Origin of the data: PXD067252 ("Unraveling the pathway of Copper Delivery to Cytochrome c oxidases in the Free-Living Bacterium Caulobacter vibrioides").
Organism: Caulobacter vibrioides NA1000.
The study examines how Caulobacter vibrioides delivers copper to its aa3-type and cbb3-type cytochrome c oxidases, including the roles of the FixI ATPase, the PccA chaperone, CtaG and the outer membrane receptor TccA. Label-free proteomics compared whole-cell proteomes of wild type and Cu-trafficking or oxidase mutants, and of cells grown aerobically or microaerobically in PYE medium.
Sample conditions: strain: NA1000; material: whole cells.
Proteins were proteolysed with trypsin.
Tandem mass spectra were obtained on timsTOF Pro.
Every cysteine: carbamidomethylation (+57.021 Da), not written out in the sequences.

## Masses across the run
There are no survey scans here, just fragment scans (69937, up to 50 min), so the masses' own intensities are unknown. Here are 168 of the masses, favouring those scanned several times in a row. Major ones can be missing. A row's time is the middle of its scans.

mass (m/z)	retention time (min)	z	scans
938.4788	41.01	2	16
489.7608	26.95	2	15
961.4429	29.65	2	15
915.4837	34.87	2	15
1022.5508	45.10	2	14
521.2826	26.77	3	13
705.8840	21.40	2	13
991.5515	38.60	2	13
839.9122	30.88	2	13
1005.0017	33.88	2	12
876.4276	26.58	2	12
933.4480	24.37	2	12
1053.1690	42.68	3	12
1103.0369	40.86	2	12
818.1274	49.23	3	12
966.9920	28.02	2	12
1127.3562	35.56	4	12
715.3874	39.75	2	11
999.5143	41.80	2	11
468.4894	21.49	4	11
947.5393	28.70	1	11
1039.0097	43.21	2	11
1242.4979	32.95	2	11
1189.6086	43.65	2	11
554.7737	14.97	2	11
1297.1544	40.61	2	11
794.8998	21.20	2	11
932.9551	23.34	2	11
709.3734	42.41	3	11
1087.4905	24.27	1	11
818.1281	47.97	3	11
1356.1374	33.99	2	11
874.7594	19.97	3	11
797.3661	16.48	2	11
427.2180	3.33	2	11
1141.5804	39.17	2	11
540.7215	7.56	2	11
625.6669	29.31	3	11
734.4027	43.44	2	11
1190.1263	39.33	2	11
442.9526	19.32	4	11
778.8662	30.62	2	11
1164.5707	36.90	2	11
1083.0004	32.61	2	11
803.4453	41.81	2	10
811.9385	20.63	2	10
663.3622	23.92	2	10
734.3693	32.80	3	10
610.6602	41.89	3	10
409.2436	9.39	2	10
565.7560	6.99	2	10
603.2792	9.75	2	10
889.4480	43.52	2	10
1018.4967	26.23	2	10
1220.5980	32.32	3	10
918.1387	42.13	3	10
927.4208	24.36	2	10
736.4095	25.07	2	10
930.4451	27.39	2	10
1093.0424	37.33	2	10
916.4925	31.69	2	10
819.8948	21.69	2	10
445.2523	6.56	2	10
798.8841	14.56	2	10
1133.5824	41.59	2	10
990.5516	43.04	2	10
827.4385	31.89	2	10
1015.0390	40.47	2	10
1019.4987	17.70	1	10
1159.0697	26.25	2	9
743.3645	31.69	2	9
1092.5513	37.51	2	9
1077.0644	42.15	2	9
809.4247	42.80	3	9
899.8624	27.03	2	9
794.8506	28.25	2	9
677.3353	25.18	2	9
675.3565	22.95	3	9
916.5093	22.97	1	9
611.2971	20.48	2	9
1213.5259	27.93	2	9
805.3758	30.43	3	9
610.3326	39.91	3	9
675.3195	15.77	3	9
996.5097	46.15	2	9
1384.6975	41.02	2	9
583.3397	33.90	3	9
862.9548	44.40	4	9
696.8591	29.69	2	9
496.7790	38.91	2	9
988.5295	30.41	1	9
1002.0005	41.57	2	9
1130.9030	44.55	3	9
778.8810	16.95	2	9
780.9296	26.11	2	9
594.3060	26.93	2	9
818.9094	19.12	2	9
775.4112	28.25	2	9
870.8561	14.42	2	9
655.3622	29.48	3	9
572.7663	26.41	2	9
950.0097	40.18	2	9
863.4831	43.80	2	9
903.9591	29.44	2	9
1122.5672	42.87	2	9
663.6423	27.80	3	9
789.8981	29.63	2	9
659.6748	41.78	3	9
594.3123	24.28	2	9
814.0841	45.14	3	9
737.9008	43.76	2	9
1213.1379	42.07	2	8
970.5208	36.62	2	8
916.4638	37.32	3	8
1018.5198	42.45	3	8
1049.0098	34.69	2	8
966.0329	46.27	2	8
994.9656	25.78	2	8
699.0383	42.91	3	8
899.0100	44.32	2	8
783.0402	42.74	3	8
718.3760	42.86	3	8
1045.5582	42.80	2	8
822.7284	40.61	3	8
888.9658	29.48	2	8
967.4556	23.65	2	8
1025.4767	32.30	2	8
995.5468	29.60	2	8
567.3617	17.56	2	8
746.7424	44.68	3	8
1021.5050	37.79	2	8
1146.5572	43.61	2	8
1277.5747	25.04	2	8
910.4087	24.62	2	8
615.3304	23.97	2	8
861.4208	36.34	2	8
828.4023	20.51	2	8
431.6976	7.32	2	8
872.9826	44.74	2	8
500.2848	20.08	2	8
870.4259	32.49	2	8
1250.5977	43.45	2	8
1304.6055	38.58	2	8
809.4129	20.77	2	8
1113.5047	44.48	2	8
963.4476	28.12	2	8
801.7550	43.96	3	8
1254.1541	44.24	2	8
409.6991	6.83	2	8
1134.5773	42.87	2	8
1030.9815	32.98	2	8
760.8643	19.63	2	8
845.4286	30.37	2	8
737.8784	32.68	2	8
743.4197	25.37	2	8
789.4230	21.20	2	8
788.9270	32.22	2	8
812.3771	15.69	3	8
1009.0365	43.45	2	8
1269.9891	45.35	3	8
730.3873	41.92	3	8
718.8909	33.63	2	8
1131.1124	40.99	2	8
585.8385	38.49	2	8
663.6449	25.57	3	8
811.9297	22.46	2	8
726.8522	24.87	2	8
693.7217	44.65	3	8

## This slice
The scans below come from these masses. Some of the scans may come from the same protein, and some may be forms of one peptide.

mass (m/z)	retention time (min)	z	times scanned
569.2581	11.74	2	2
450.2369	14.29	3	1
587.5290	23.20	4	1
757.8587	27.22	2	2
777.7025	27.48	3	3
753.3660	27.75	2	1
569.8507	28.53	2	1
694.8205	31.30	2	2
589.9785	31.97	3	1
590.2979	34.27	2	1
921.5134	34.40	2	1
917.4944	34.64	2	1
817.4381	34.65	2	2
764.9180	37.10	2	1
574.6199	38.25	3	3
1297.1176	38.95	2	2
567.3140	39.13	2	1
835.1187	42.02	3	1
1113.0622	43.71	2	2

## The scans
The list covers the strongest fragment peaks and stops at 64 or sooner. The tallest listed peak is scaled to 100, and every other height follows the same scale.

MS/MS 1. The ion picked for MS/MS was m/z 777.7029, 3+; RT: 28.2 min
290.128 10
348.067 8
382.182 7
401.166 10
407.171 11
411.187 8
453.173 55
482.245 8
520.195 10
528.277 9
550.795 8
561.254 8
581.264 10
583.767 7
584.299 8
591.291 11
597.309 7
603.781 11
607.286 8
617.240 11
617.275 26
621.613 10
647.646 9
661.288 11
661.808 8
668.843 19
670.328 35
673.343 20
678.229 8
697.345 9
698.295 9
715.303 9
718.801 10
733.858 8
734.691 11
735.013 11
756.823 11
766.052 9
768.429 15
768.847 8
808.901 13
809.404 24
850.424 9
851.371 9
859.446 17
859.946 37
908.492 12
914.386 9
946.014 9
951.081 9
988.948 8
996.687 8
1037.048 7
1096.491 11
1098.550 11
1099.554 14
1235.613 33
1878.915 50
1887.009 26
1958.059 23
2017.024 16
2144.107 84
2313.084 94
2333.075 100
Best hit: EDAHYVMHLHSDQGVAVSAHK
Reliability: fairly high, 90%
Other candidates: none
Source protein: Putative aldolase class 2 protein CC_1201 (CC_1201, Q9A8Z4)
Peak annotations:
453.173 → b4+
617.275 → b10++
715.303 → b6+
734.691 → y20+++
768.429 → y8+
808.901 → y15++
809.404 → y15++ M+1
851.371 → b15-H2O++
988.948 → b18++
1096.491 → b9+
1098.550 → y11+
1099.554 → y11+ M+1
1235.613 → y12+
1878.915 → y17+

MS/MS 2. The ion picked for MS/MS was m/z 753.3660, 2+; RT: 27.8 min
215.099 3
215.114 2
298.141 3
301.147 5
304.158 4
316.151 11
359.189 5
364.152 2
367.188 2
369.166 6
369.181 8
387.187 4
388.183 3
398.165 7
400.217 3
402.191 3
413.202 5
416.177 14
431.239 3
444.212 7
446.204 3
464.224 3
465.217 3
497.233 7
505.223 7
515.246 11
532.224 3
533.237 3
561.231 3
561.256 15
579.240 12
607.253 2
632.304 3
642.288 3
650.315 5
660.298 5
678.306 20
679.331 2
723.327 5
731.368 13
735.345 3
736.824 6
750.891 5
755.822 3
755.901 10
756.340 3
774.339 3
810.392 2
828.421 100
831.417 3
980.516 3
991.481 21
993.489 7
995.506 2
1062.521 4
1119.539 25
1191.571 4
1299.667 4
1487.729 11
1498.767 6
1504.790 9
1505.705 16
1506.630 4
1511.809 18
Best hit: VDTAGAYPGLGAEER
Reliability: high, 99%
Other candidates: none
Source protein: Acetyl-coenzyme A carboxylase carboxyl transferase subunit alpha (accA, B8H2N7)
Peak annotations:
215.099 → b2+
298.141 → b3-H2O+
304.158 → y2+
316.151 → b3+
359.189 → a4+
369.181 → b4-H2O+
387.187 → b4+
416.177 → y3-NH3+
444.212 → b5+
497.233 → b6-H2O+
515.246 → b6+
561.256 → y5+
650.315 → a7+
660.298 → b7-H2O+
678.306 → b7+
731.368 → y7+
828.421 → y8+
991.481 → y9+
1062.521 → y10+
1119.539 → y11+

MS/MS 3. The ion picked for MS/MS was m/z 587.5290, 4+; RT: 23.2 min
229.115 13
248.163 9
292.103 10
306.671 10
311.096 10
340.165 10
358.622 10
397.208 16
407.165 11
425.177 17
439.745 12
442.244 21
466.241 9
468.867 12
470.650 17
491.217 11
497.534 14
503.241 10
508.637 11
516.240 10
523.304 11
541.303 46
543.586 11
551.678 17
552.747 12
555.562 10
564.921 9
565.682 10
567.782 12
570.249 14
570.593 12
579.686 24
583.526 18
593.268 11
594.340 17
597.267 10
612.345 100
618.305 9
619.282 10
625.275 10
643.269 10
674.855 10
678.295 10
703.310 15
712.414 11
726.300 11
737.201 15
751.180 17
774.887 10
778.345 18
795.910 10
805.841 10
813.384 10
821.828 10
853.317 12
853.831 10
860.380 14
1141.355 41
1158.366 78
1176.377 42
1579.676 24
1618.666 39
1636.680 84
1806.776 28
Best hit: EDAHYVM[+15.9949]HLHSDQGVAVSAHK
Reliability: fairly high, 90%
Other candidates: none
Source protein: Putative aldolase class 2 protein CC_1201 (CC_1201, Q9A8Z4)
Peak annotations:
439.745 → y9-H2O++
442.244 → y4+
523.304 → y5-H2O+
541.303 → y5+
594.340 → y6-H2O+
612.345 → y6+
618.305 → y12++
625.275 → b10++
674.855 → y13++
726.300 → b12++
1579.676 → b13+
1618.666 → b14-H2O+
1636.680 → b14+
1806.776 → b16+

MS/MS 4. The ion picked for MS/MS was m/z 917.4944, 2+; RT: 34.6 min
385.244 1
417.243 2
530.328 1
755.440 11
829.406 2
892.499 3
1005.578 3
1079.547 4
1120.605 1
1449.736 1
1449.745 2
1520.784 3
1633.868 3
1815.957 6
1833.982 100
Best hit: SILASNQDLHPQILER
Reliability: high, 99%
Other candidates: none
Source protein: Inositol-1-monophosphatase (suhB, Q9A3D5)
Peak annotations:
385.244 → b4+
417.243 → y3+
530.328 → y4+
755.440 → y6+
829.406 → b8+
892.499 → y7+
1005.578 → y8+
1079.547 → b10+
1120.605 → y9+
1449.745 → y12+
1520.784 → y13+
1633.868 → y14+
1833.982 → precursor+

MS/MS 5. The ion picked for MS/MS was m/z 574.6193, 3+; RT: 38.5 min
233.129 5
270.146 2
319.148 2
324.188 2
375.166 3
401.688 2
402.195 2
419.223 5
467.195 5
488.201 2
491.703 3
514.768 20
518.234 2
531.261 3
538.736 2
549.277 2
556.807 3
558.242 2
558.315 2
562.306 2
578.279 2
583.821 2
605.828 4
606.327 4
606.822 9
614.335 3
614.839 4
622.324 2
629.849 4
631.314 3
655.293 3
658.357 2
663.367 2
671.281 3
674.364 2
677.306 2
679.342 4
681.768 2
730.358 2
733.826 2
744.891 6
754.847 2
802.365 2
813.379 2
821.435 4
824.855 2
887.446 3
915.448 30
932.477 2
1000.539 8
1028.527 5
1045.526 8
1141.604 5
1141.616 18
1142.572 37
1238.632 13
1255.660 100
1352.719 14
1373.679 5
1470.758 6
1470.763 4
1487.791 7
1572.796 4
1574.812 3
Best hit: IPGPEHHFLINPYGM
Reliability: high, 99%
Other candidates: none
Source protein: Putative aldolase class 2 protein CC_1201 (CC_1201, Q9A8Z4)
Peak annotations:
375.166 → NPY internal
467.195 → y4+
514.768 → b9++
518.234 → PGPEH internal
562.306 → b10-H2O++
631.314 → b6+
655.293 → PGPEHH internal
887.446 → a8+
915.448 → b8+
1000.539 → a9+
1028.527 → b9+
1141.616 → b10+
1238.632 → b11-NH3+
1255.660 → b11+
1352.719 → b12+
1572.796 → b14+

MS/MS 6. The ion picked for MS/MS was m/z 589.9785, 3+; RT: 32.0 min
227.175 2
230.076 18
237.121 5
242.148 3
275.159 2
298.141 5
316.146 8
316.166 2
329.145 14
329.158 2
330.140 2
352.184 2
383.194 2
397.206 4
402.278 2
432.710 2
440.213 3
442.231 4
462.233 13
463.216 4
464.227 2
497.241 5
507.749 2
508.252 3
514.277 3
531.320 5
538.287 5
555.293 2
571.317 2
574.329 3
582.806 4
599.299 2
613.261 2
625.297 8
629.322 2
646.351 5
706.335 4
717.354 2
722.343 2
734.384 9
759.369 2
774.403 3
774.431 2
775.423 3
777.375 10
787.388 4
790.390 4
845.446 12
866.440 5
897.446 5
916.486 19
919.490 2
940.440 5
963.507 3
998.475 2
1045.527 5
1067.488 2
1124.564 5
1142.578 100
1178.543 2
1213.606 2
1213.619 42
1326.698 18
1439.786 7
Best hit: DNVLLAPEAAQDEVRK
Reliability: high, 99%
Other candidates: none
Source protein: Putative aldolase class 2 protein CC_1201 (CC_1201, Q9A8Z4)
Peak annotations:
227.175 → LL internal
230.076 → b2+
298.141 → APE internal
329.145 → b3+
402.278 → y3+
442.231 → b4+
531.320 → y4+
538.287 → b5-NH3+
629.322 → y5-NH3+
646.351 → y5+
774.403 → y6+
845.446 → y7+
916.486 → y8+
1045.527 → y9+
1124.564 → y10-H2O+
1142.578 → y10+
1213.619 → y11+
1326.698 → y12+
1439.786 → y13+

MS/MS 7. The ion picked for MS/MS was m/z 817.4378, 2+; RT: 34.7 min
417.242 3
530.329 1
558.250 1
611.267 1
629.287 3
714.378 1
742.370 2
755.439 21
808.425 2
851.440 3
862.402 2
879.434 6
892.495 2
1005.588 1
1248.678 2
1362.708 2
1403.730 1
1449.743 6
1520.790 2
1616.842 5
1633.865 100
Compared with scan 4, this peptide measures about 200.11 Da lighter. Shared peaks include scan 4's y3+, y4+, y6+, y7+, y8+, y12+ and y13+. Shifted by that mass: scan 4's b8+ to 629.287 (b6+ here), b10+ to 879.434 (b8+ here).
Best hit: LASNQDLHPQILER
Reliability: high, 99%
Other candidates: none
Source protein: Inositol-1-monophosphatase (suhB, Q9A3D5)
Peak annotations:
417.242 → y3+
530.329 → y4+
611.267 → b6-H2O+
629.287 → b6+
714.378 → a7+
742.370 → b7+
755.439 → y6+
808.425 → precursor-H2O++
851.440 → a8+
862.402 → b8-NH3+
879.434 → b8+
892.495 → y7+
1005.588 → y8+
1248.678 → y10+
1362.708 → y11+
1449.743 → y12+
1520.790 → y13+
1633.865 → precursor+

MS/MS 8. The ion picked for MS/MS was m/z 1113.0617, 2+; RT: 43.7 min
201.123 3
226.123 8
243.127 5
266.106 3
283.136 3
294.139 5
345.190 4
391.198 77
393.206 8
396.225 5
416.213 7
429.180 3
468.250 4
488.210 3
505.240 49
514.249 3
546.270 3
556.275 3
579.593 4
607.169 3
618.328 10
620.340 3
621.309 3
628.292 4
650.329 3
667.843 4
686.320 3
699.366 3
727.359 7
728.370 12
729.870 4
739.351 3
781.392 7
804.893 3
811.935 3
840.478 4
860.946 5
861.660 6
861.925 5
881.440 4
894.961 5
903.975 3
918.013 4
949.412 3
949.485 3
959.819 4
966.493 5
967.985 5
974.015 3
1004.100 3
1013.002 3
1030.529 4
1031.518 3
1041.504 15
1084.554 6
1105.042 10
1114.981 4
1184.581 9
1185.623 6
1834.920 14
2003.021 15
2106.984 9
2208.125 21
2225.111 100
Best hit: VDLEGNVIDKTPYYINPAGF
Reliability: high, 99%
Other candidates: none
Source protein: Putative aldolase class 2 protein CC_1201 (CC_1201, Q9A8Z4)
Peak annotations:
391.198 → y4+
396.225 → INPA internal
488.210 → y5-NH3+
505.240 → y5+
514.249 → b5+
618.328 → y6+
628.292 → b6+
699.366 → a7+
727.359 → b7+
781.392 → y7+
860.946 → b15++
949.485 → y17++
966.493 → b17++
1030.529 → b19++
1041.504 → y9+
1834.920 → b16+
2003.021 → b18+
2225.111 → precursor+

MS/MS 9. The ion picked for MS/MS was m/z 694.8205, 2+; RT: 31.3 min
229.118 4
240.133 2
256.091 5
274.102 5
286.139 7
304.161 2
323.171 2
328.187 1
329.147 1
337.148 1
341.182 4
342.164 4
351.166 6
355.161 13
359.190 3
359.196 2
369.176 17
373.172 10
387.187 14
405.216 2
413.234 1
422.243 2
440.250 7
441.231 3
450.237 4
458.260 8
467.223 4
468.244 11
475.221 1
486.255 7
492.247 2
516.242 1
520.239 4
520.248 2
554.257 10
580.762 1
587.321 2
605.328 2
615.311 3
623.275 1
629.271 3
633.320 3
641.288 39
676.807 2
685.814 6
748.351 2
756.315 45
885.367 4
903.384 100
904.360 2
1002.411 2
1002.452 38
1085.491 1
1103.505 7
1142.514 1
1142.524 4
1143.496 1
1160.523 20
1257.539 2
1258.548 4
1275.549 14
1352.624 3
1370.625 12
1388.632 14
Best hit: IDGTVFDSSYER
Reliability: high, 99%
Other candidates: none
Source protein: Peptidyl-prolyl cis-trans isomerase (CC_3636, Q9A2C9)
Peak annotations:
229.118 → b2+
256.091 → DGT-H2O internal
274.102 → DGT internal
286.139 → b3+
304.161 → y2+
359.190 → a4+
369.176 → b4-H2O+
373.172 → DGTV internal
387.187 → b4+
405.216 → GTVF internal
458.260 → a5+
467.223 → y3+
468.244 → b5-H2O+
486.255 → b5+
554.257 → y4+
580.762 → y10++
605.328 → a6+
615.311 → b6-H2O+
623.275 → y5-H2O+
629.271 → y11-H2O++
633.320 → b6+
641.288 → y5+
685.814 → precursor-H2O++
748.351 → b7+
756.315 → y6+
885.367 → y7-H2O+
903.384 → y7+
1002.452 → y8+
1103.505 → y9+
1142.514 → y10-H2O+
1143.496 → y10-NH3+
1160.523 → y10+
1257.539 → y11-H2O+
1275.549 → y11+
1388.632 → precursor+

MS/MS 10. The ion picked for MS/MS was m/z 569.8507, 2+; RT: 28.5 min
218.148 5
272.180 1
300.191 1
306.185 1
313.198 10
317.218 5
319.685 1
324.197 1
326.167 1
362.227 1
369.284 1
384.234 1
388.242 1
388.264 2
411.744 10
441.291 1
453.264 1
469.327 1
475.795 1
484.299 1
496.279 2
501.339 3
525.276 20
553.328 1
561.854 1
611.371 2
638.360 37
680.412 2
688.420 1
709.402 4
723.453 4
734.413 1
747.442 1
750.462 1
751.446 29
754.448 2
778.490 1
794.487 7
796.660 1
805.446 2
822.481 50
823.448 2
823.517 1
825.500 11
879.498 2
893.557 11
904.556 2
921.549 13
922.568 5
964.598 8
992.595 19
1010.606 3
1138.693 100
Best hit: no confident match

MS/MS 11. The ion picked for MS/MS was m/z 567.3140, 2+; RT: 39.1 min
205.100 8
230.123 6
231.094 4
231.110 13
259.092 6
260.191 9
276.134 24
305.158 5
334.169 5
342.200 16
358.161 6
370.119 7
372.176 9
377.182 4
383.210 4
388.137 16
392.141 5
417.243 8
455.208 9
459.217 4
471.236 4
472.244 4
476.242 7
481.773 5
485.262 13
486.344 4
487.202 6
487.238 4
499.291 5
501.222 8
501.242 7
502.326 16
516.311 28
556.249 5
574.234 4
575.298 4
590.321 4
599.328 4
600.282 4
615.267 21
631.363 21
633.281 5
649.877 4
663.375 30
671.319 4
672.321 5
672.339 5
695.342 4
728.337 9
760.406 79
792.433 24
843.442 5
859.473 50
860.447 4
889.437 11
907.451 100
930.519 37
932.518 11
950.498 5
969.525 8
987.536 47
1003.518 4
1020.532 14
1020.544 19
Best hit: LIDEFVELR
Reliability: high, 99%
Other candidates: none
Source protein: Acetyl-coenzyme A carboxylase carboxyl transferase subunit alpha (accA, B8H2N7)
Peak annotations:
342.200 → b3+
358.161 → IDE internal
392.141 → DEF internal
417.243 → y3+
471.236 → b4+
499.291 → y4-NH3+
516.311 → y4+
663.375 → y5+
792.433 → y6+
889.437 → y7-H2O+
907.451 → y7+
1003.518 → y8-NH3+
1020.532 → y8+

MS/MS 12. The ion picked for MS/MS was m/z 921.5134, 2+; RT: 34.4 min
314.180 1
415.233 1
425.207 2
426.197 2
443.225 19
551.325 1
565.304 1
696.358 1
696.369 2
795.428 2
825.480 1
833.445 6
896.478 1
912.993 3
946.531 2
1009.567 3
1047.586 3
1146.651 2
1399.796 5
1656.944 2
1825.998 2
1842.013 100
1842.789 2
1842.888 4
Best hit: NAKEPGVVTLPQGLQYK
Reliability: high, 99%
Other candidates: none
Source protein: Peptidyl-prolyl cis-trans isomerase (CC_3636, Q9A2C9)
Peak annotations:
314.180 → b3+
415.233 → a4+
425.207 → b4-H2O+
426.197 → b4-NH3+
443.225 → b4+
551.325 → y4+
696.369 → b7+
795.428 → b8+
833.445 → y7+
896.478 → b9+
912.993 → precursor-NH3++
946.531 → y8+
1009.567 → b10+
1047.586 → y9+
1146.651 → y10+
1399.796 → y13+
1656.944 → y15+
1842.013 → precursor+

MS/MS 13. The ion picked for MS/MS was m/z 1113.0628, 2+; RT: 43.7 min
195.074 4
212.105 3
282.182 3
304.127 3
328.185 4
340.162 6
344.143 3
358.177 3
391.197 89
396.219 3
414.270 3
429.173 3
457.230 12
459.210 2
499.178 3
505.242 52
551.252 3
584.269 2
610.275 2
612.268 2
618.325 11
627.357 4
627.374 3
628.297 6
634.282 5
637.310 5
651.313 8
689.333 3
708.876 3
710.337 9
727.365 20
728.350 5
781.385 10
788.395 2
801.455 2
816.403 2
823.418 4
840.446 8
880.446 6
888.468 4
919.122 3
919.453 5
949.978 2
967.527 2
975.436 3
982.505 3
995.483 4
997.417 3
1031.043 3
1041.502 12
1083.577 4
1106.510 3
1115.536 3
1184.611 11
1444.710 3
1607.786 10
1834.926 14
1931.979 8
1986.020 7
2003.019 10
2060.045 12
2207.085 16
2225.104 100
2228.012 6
The same precursor as scan 8 and at about the same time. The peaks in common include scan 8's b7+, b16+, b18+, y4+, y5+, y6+, y7+ and y9+.
Best hit: VDLEGNVIDKTPYYINPAGF
Reliability: high, 99%
Other candidates: none
Source protein: Putative aldolase class 2 protein CC_1201 (CC_1201, Q9A8Z4)
Peak annotations:
212.105 → NP internal
328.185 → b3+
340.162 → NPAG internal
391.197 → y4+
457.230 → b4+
505.242 → y5+
610.275 → b6-H2O+
618.325 → y6+
628.297 → b6+
651.313 → PYYIN internal
710.337 → b7-NH3+
727.365 → b7+
781.385 → y7+
823.418 → b8-NH3+
840.446 → b8+
1041.502 → y9+
1083.577 → b10+
1184.611 → b11+
1444.710 → b13+
1607.786 → b14+
1834.926 → b16+
1931.979 → b17+
1986.020 → b18-NH3+
2003.019 → b18+
2060.045 → b19+
2225.104 → precursor+

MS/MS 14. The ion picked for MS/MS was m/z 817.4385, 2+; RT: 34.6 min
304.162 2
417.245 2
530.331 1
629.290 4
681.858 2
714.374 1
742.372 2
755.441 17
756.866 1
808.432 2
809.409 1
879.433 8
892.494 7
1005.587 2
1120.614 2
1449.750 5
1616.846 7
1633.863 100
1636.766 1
Same precursor as scan 7 and at about the same time. Shared peaks include scan 7's b7+, b8+, y3+, y4+, y6+, y7+, y8+ and y12+.
Best hit: LASNQDLHPQILER
Reliability: high, 99%
Other candidates: none
Source protein: Inositol-1-monophosphatase (suhB, Q9A3D5)
Peak annotations:
304.162 → y2+
417.245 → y3+
530.331 → y4+
629.290 → b6+
681.858 → y11++
714.374 → a7+
742.372 → b7+
755.441 → y6+
808.432 → precursor-H2O++
879.433 → b8+
892.494 → y7+
1005.587 → y8+
1120.614 → y9+
1449.750 → y12+
1633.863 → precursor+

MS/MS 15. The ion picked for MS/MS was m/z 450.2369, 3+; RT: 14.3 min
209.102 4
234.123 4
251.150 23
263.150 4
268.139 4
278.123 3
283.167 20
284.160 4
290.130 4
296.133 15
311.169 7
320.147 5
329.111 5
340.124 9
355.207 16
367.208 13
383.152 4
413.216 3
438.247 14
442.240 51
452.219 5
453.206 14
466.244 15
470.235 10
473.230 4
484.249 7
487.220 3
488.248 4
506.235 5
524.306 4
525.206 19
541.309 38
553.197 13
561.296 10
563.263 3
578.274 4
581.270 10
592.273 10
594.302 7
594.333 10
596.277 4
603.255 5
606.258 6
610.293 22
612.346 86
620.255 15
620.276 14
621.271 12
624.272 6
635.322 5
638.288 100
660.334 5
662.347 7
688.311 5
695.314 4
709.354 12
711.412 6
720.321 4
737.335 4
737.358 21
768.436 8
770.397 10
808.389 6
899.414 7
Against scan 3, this peptide measures about 998.40 Da lighter. Recurring here: scan 3's y4+, y5+ and y6+. Shifted by that mass: that scan's b13+ to 581.270 (b5+ here), b14+ to 638.288 (b6+ here), b16+ to 808.389 (b8+ here).
Best hit: LHSDQGVAVSAHK
Reliability: high, 99%
Other candidates: none
Source protein: Putative aldolase class 2 protein CC_1201 (CC_1201, Q9A8Z4)
Peak annotations:
209.102 → AH internal
251.150 → b2+
278.123 → SAH-H2O internal
296.133 → SAH internal
340.124 → HSD internal
355.207 → y3+
442.240 → y4+
453.206 → b4+
541.309 → y5+
563.263 → b5-H2O+
581.270 → b5+
594.333 → y6-H2O+
610.293 → a6+
612.346 → y6+
620.276 → b6-H2O+
638.288 → b6+
711.412 → y7+
737.358 → b7+
768.436 → y8+
808.389 → b8+

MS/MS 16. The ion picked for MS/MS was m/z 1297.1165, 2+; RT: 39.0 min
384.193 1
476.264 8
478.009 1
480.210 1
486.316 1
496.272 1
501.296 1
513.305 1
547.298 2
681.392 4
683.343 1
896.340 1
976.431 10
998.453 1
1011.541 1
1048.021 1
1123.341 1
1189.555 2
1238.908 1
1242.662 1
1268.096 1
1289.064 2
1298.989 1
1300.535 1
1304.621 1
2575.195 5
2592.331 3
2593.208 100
Best hit: QSIALSVMTGGSNASGGVPDGCAPGFR
Reliability: low, 60%
Other candidates: none
Source protein: Uncharacterized protein (CCNA_00484, A0A0H3C3U6), if the peptide is right
Peak annotations:
476.264 → y4+
496.272 → b5-NH3+
513.305 → b5+
547.298 → y5+
681.392 → b7-H2O+
976.431 → y9+
1189.555 → y12+
2593.208 → precursor+

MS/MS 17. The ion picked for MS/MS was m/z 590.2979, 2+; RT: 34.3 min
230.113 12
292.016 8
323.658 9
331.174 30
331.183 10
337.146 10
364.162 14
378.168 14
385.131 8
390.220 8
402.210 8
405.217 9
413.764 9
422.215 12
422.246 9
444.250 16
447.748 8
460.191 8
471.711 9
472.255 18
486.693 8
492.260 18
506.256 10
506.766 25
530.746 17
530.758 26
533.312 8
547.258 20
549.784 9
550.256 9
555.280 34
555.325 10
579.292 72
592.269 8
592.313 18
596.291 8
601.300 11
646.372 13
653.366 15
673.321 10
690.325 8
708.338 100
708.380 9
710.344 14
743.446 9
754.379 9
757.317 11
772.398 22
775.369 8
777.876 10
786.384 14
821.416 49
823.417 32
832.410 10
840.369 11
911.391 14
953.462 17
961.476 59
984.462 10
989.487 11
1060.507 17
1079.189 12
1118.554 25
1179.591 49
Best hit: AFS[-18.0106]AIESVSMR
Reliability: fairly high, 90%
Other candidates: none
Source protein: HipB-family transcriptional regulator (CCNA_02755, A0A0H3CBD7)
Peak annotations:
402.210 → y7-H2O++
472.255 → b5+
492.260 → y4+
579.292 → y5+
601.300 → b6+
690.325 → y6-H2O+
708.338 → y6+
821.416 → y7+
961.476 → y9+
1179.591 → precursor+

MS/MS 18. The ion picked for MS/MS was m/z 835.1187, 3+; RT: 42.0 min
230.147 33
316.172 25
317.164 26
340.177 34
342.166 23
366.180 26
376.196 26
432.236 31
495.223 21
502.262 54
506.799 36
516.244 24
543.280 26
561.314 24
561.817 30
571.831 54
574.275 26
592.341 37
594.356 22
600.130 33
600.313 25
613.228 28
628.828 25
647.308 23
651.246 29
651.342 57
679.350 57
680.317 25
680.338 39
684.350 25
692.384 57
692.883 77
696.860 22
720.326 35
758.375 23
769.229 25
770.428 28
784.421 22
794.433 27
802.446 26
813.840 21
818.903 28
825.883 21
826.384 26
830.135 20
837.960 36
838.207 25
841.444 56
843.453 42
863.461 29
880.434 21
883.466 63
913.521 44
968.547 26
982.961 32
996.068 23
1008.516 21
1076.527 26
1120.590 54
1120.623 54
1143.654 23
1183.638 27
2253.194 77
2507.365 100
Best hit: HLDEAILATGVPFAGKPGHGQFLK
Reliability: fairly high, 90%
Other candidates: none
Source protein: Inositol-1-monophosphatase (suhB, Q9A3D5)
Peak annotations:
340.177 → b6++
366.180 → b3+
432.236 → b8++
495.223 → b4+
502.262 → b10-H2O++
561.817 → y11-NH3++
592.341 → y5+
600.313 → b12-H2O++
679.350 → b6+
692.384 → y13++
692.883 → y13++ M+1
770.428 → y15++
863.461 → b8+
883.466 → y8+
996.068 → y20-H2O++
1120.590 → b11+
1183.638 → y23++
2253.194 → y22+

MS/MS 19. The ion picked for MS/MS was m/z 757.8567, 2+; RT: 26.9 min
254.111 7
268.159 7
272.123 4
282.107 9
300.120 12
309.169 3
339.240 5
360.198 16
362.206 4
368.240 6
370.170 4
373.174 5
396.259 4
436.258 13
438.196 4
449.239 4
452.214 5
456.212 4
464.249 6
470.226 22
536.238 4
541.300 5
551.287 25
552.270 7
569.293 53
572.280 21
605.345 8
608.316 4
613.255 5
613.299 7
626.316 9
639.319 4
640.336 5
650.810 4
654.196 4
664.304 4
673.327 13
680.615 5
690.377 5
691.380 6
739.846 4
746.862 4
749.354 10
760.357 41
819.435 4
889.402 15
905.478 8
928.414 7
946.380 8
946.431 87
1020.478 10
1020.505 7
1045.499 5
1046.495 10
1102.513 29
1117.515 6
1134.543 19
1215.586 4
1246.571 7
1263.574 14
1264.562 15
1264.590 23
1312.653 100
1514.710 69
Best hit: DSPLGVGESTPDGAGR
Reliability: high, 99%
Other candidates: none
Source protein: General stress protein 17O (CCNA_00990, A0A0H3C729)
Peak annotations:
272.123 → a3+
282.107 → b3-H2O+
300.120 → b3+
360.198 → y4+
373.174 → VGES internal
452.214 → b5-H2O+
470.226 → b5+
541.300 → a6+
551.287 → b6-H2O+
569.293 → b6+
572.280 → y6+
626.316 → b7+
673.327 → y7+
760.357 → y8+
889.402 → y9+
928.414 → y10-H2O+
946.431 → y10+
1045.499 → y11+
1102.513 → y12+
1312.653 → y14+
1514.710 → precursor+

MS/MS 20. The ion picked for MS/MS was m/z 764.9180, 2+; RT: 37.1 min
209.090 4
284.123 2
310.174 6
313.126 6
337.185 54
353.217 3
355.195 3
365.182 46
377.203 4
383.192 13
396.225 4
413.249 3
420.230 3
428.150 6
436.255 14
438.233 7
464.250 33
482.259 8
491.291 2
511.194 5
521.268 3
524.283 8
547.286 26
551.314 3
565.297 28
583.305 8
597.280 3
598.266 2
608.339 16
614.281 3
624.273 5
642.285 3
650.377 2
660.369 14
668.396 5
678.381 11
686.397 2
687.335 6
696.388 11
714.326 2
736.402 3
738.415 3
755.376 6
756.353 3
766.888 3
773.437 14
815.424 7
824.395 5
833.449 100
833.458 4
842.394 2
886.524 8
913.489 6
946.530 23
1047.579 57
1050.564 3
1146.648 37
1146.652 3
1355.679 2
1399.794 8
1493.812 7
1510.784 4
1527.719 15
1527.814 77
Compared with scan 12, this peptide measures about 313.19 Da lighter. The peaks in common include that scan's y4+, y7+, y8+, y9+, y10+ and y13+. Moved by the same mass: scan 12's b10+ to 696.388 (b7+ here).
Best hit: EPGVVTLPQGLQYK
Reliability: high, 99%
Other candidates: none
Source protein: Peptidyl-prolyl cis-trans isomerase (CC_3636, Q9A2C9)
Peak annotations:
209.090 → b2-H2O+
284.123 → b3+
310.174 → y2+
353.217 → PGVV internal
355.195 → a4+
365.182 → b4-H2O+
383.192 → b4+
396.225 → LPQG internal
438.233 → y3+
464.250 → b5-H2O+
482.259 → b5+
524.283 → PQGLQ internal
551.314 → y4+
565.297 → b6-H2O+
583.305 → b6+
608.339 → y5+
668.396 → a7+
678.381 → b7-H2O+
696.388 → b7+
736.402 → y6+
833.449 → y7+
946.530 → y8+
1047.579 → y9+
1146.652 → y10+
1399.794 → y13+

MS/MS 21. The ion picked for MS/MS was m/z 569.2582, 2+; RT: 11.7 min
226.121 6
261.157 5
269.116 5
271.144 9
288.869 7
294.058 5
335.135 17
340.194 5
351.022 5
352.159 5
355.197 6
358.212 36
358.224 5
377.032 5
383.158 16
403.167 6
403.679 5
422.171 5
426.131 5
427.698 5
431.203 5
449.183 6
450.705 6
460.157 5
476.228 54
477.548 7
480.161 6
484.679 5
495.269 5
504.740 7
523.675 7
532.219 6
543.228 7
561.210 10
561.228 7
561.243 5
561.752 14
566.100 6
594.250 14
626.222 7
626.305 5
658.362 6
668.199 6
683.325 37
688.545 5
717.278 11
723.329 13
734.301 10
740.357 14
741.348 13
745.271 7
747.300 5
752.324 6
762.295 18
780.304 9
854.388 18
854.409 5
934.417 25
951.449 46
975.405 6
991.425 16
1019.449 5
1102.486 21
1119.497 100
Best hit: EGPNGGMHPNK
Reliability: high, 99%
Other candidates: none
Source protein: Peptidyl-prolyl cis-trans isomerase (CC_3636, Q9A2C9)
Peak annotations:
261.157 → y2+
358.212 → y3+
427.698 → y8++
476.228 → y9++
495.269 → y4+
504.740 → y10++
594.250 → PNGGMH internal
626.222 → b7-NH3+
626.305 → y5+
683.325 → y6+
723.329 → y7-NH3+
740.357 → y7+
762.295 → b8-H2O+
780.304 → b8+
854.388 → y8+
934.417 → y9-NH3+
951.449 → y9+
991.425 → b10+

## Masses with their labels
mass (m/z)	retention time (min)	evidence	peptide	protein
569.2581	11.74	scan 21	EGPNGGMHPNK	Peptidyl-prolyl cis-trans isomerase (Q9A2C9)
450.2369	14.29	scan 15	LHSDQGVAVSAHK	CC_1201
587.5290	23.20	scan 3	EDAHYVM[+15.9949]HLHSDQGVAVSAHK	CC_1201
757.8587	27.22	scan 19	DSPLGVGESTPDGAGR	General stress protein 17O (A0A0H3C729)
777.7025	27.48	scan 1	EDAHYVMHLHSDQGVAVSAHK	CC_1201
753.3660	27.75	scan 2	VDTAGAYPGLGAEER	accA
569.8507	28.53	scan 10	unassigned	-
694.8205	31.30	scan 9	IDGTVFDSSYER	Peptidyl-prolyl cis-trans isomerase (Q9A2C9)
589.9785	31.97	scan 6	DNVLLAPEAAQDEVRK	CC_1201
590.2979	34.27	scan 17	AFS[-18.0106]AIESVSMR	HipB-family transcriptional regulator (A0A0H3CBD7)
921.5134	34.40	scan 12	NAKEPGVVTLPQGLQYK	Peptidyl-prolyl cis-trans isomerase (Q9A2C9)
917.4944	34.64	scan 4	SILASNQDLHPQILER	suhB
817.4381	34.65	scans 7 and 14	LASNQDLHPQILER	suhB
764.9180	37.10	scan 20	EPGVVTLPQGLQYK	Peptidyl-prolyl cis-trans isomerase (Q9A2C9)
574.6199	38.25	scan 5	IPGPEHHFLINPYGM	CC_1201
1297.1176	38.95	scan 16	QSIALSVMTGGSNASGGVPDGCAPGFR (uncertain)	Uncharacterized protein (A0A0H3C3U6), if the peptide is right
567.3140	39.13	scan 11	LIDEFVELR	accA
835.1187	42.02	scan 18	HLDEAILATGVPFAGKPGHGQFLK	suhB
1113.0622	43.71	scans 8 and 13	VDLEGNVIDKTPYYINPAGF	CC_1201

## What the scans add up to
- Scans 1, 3, 5, 6, 8, 13 and 15: 5 peptides of Putative aldolase class 2 protein CC_1201 (CC_1201, Q9A8Z4). These scans cover residues 50-64, 77-96, 107-127 and 212-227 of its 257 residues.
- Scans 2 and 11: 2 peptides of Acetyl-coenzyme A carboxylase carboxyl transferase subunit alpha (accA, B8H2N7). These scans cover residues 80-88 and 159-173 of its 320 residues.
- Scans 4, 7, 14 and 18: 3 peptides of Inositol-1-monophosphatase (suhB, Q9A3D5). These scans cover residues 142-165 and 237-252 of its 256 residues.
- Scans 9, 12, 20 and 21: 4 peptides of Peptidyl-prolyl cis-trans isomerase (CC_3636, Q9A2C9). These scans cover residues 52-68, 72-82 and 95-106 of its 177 residues.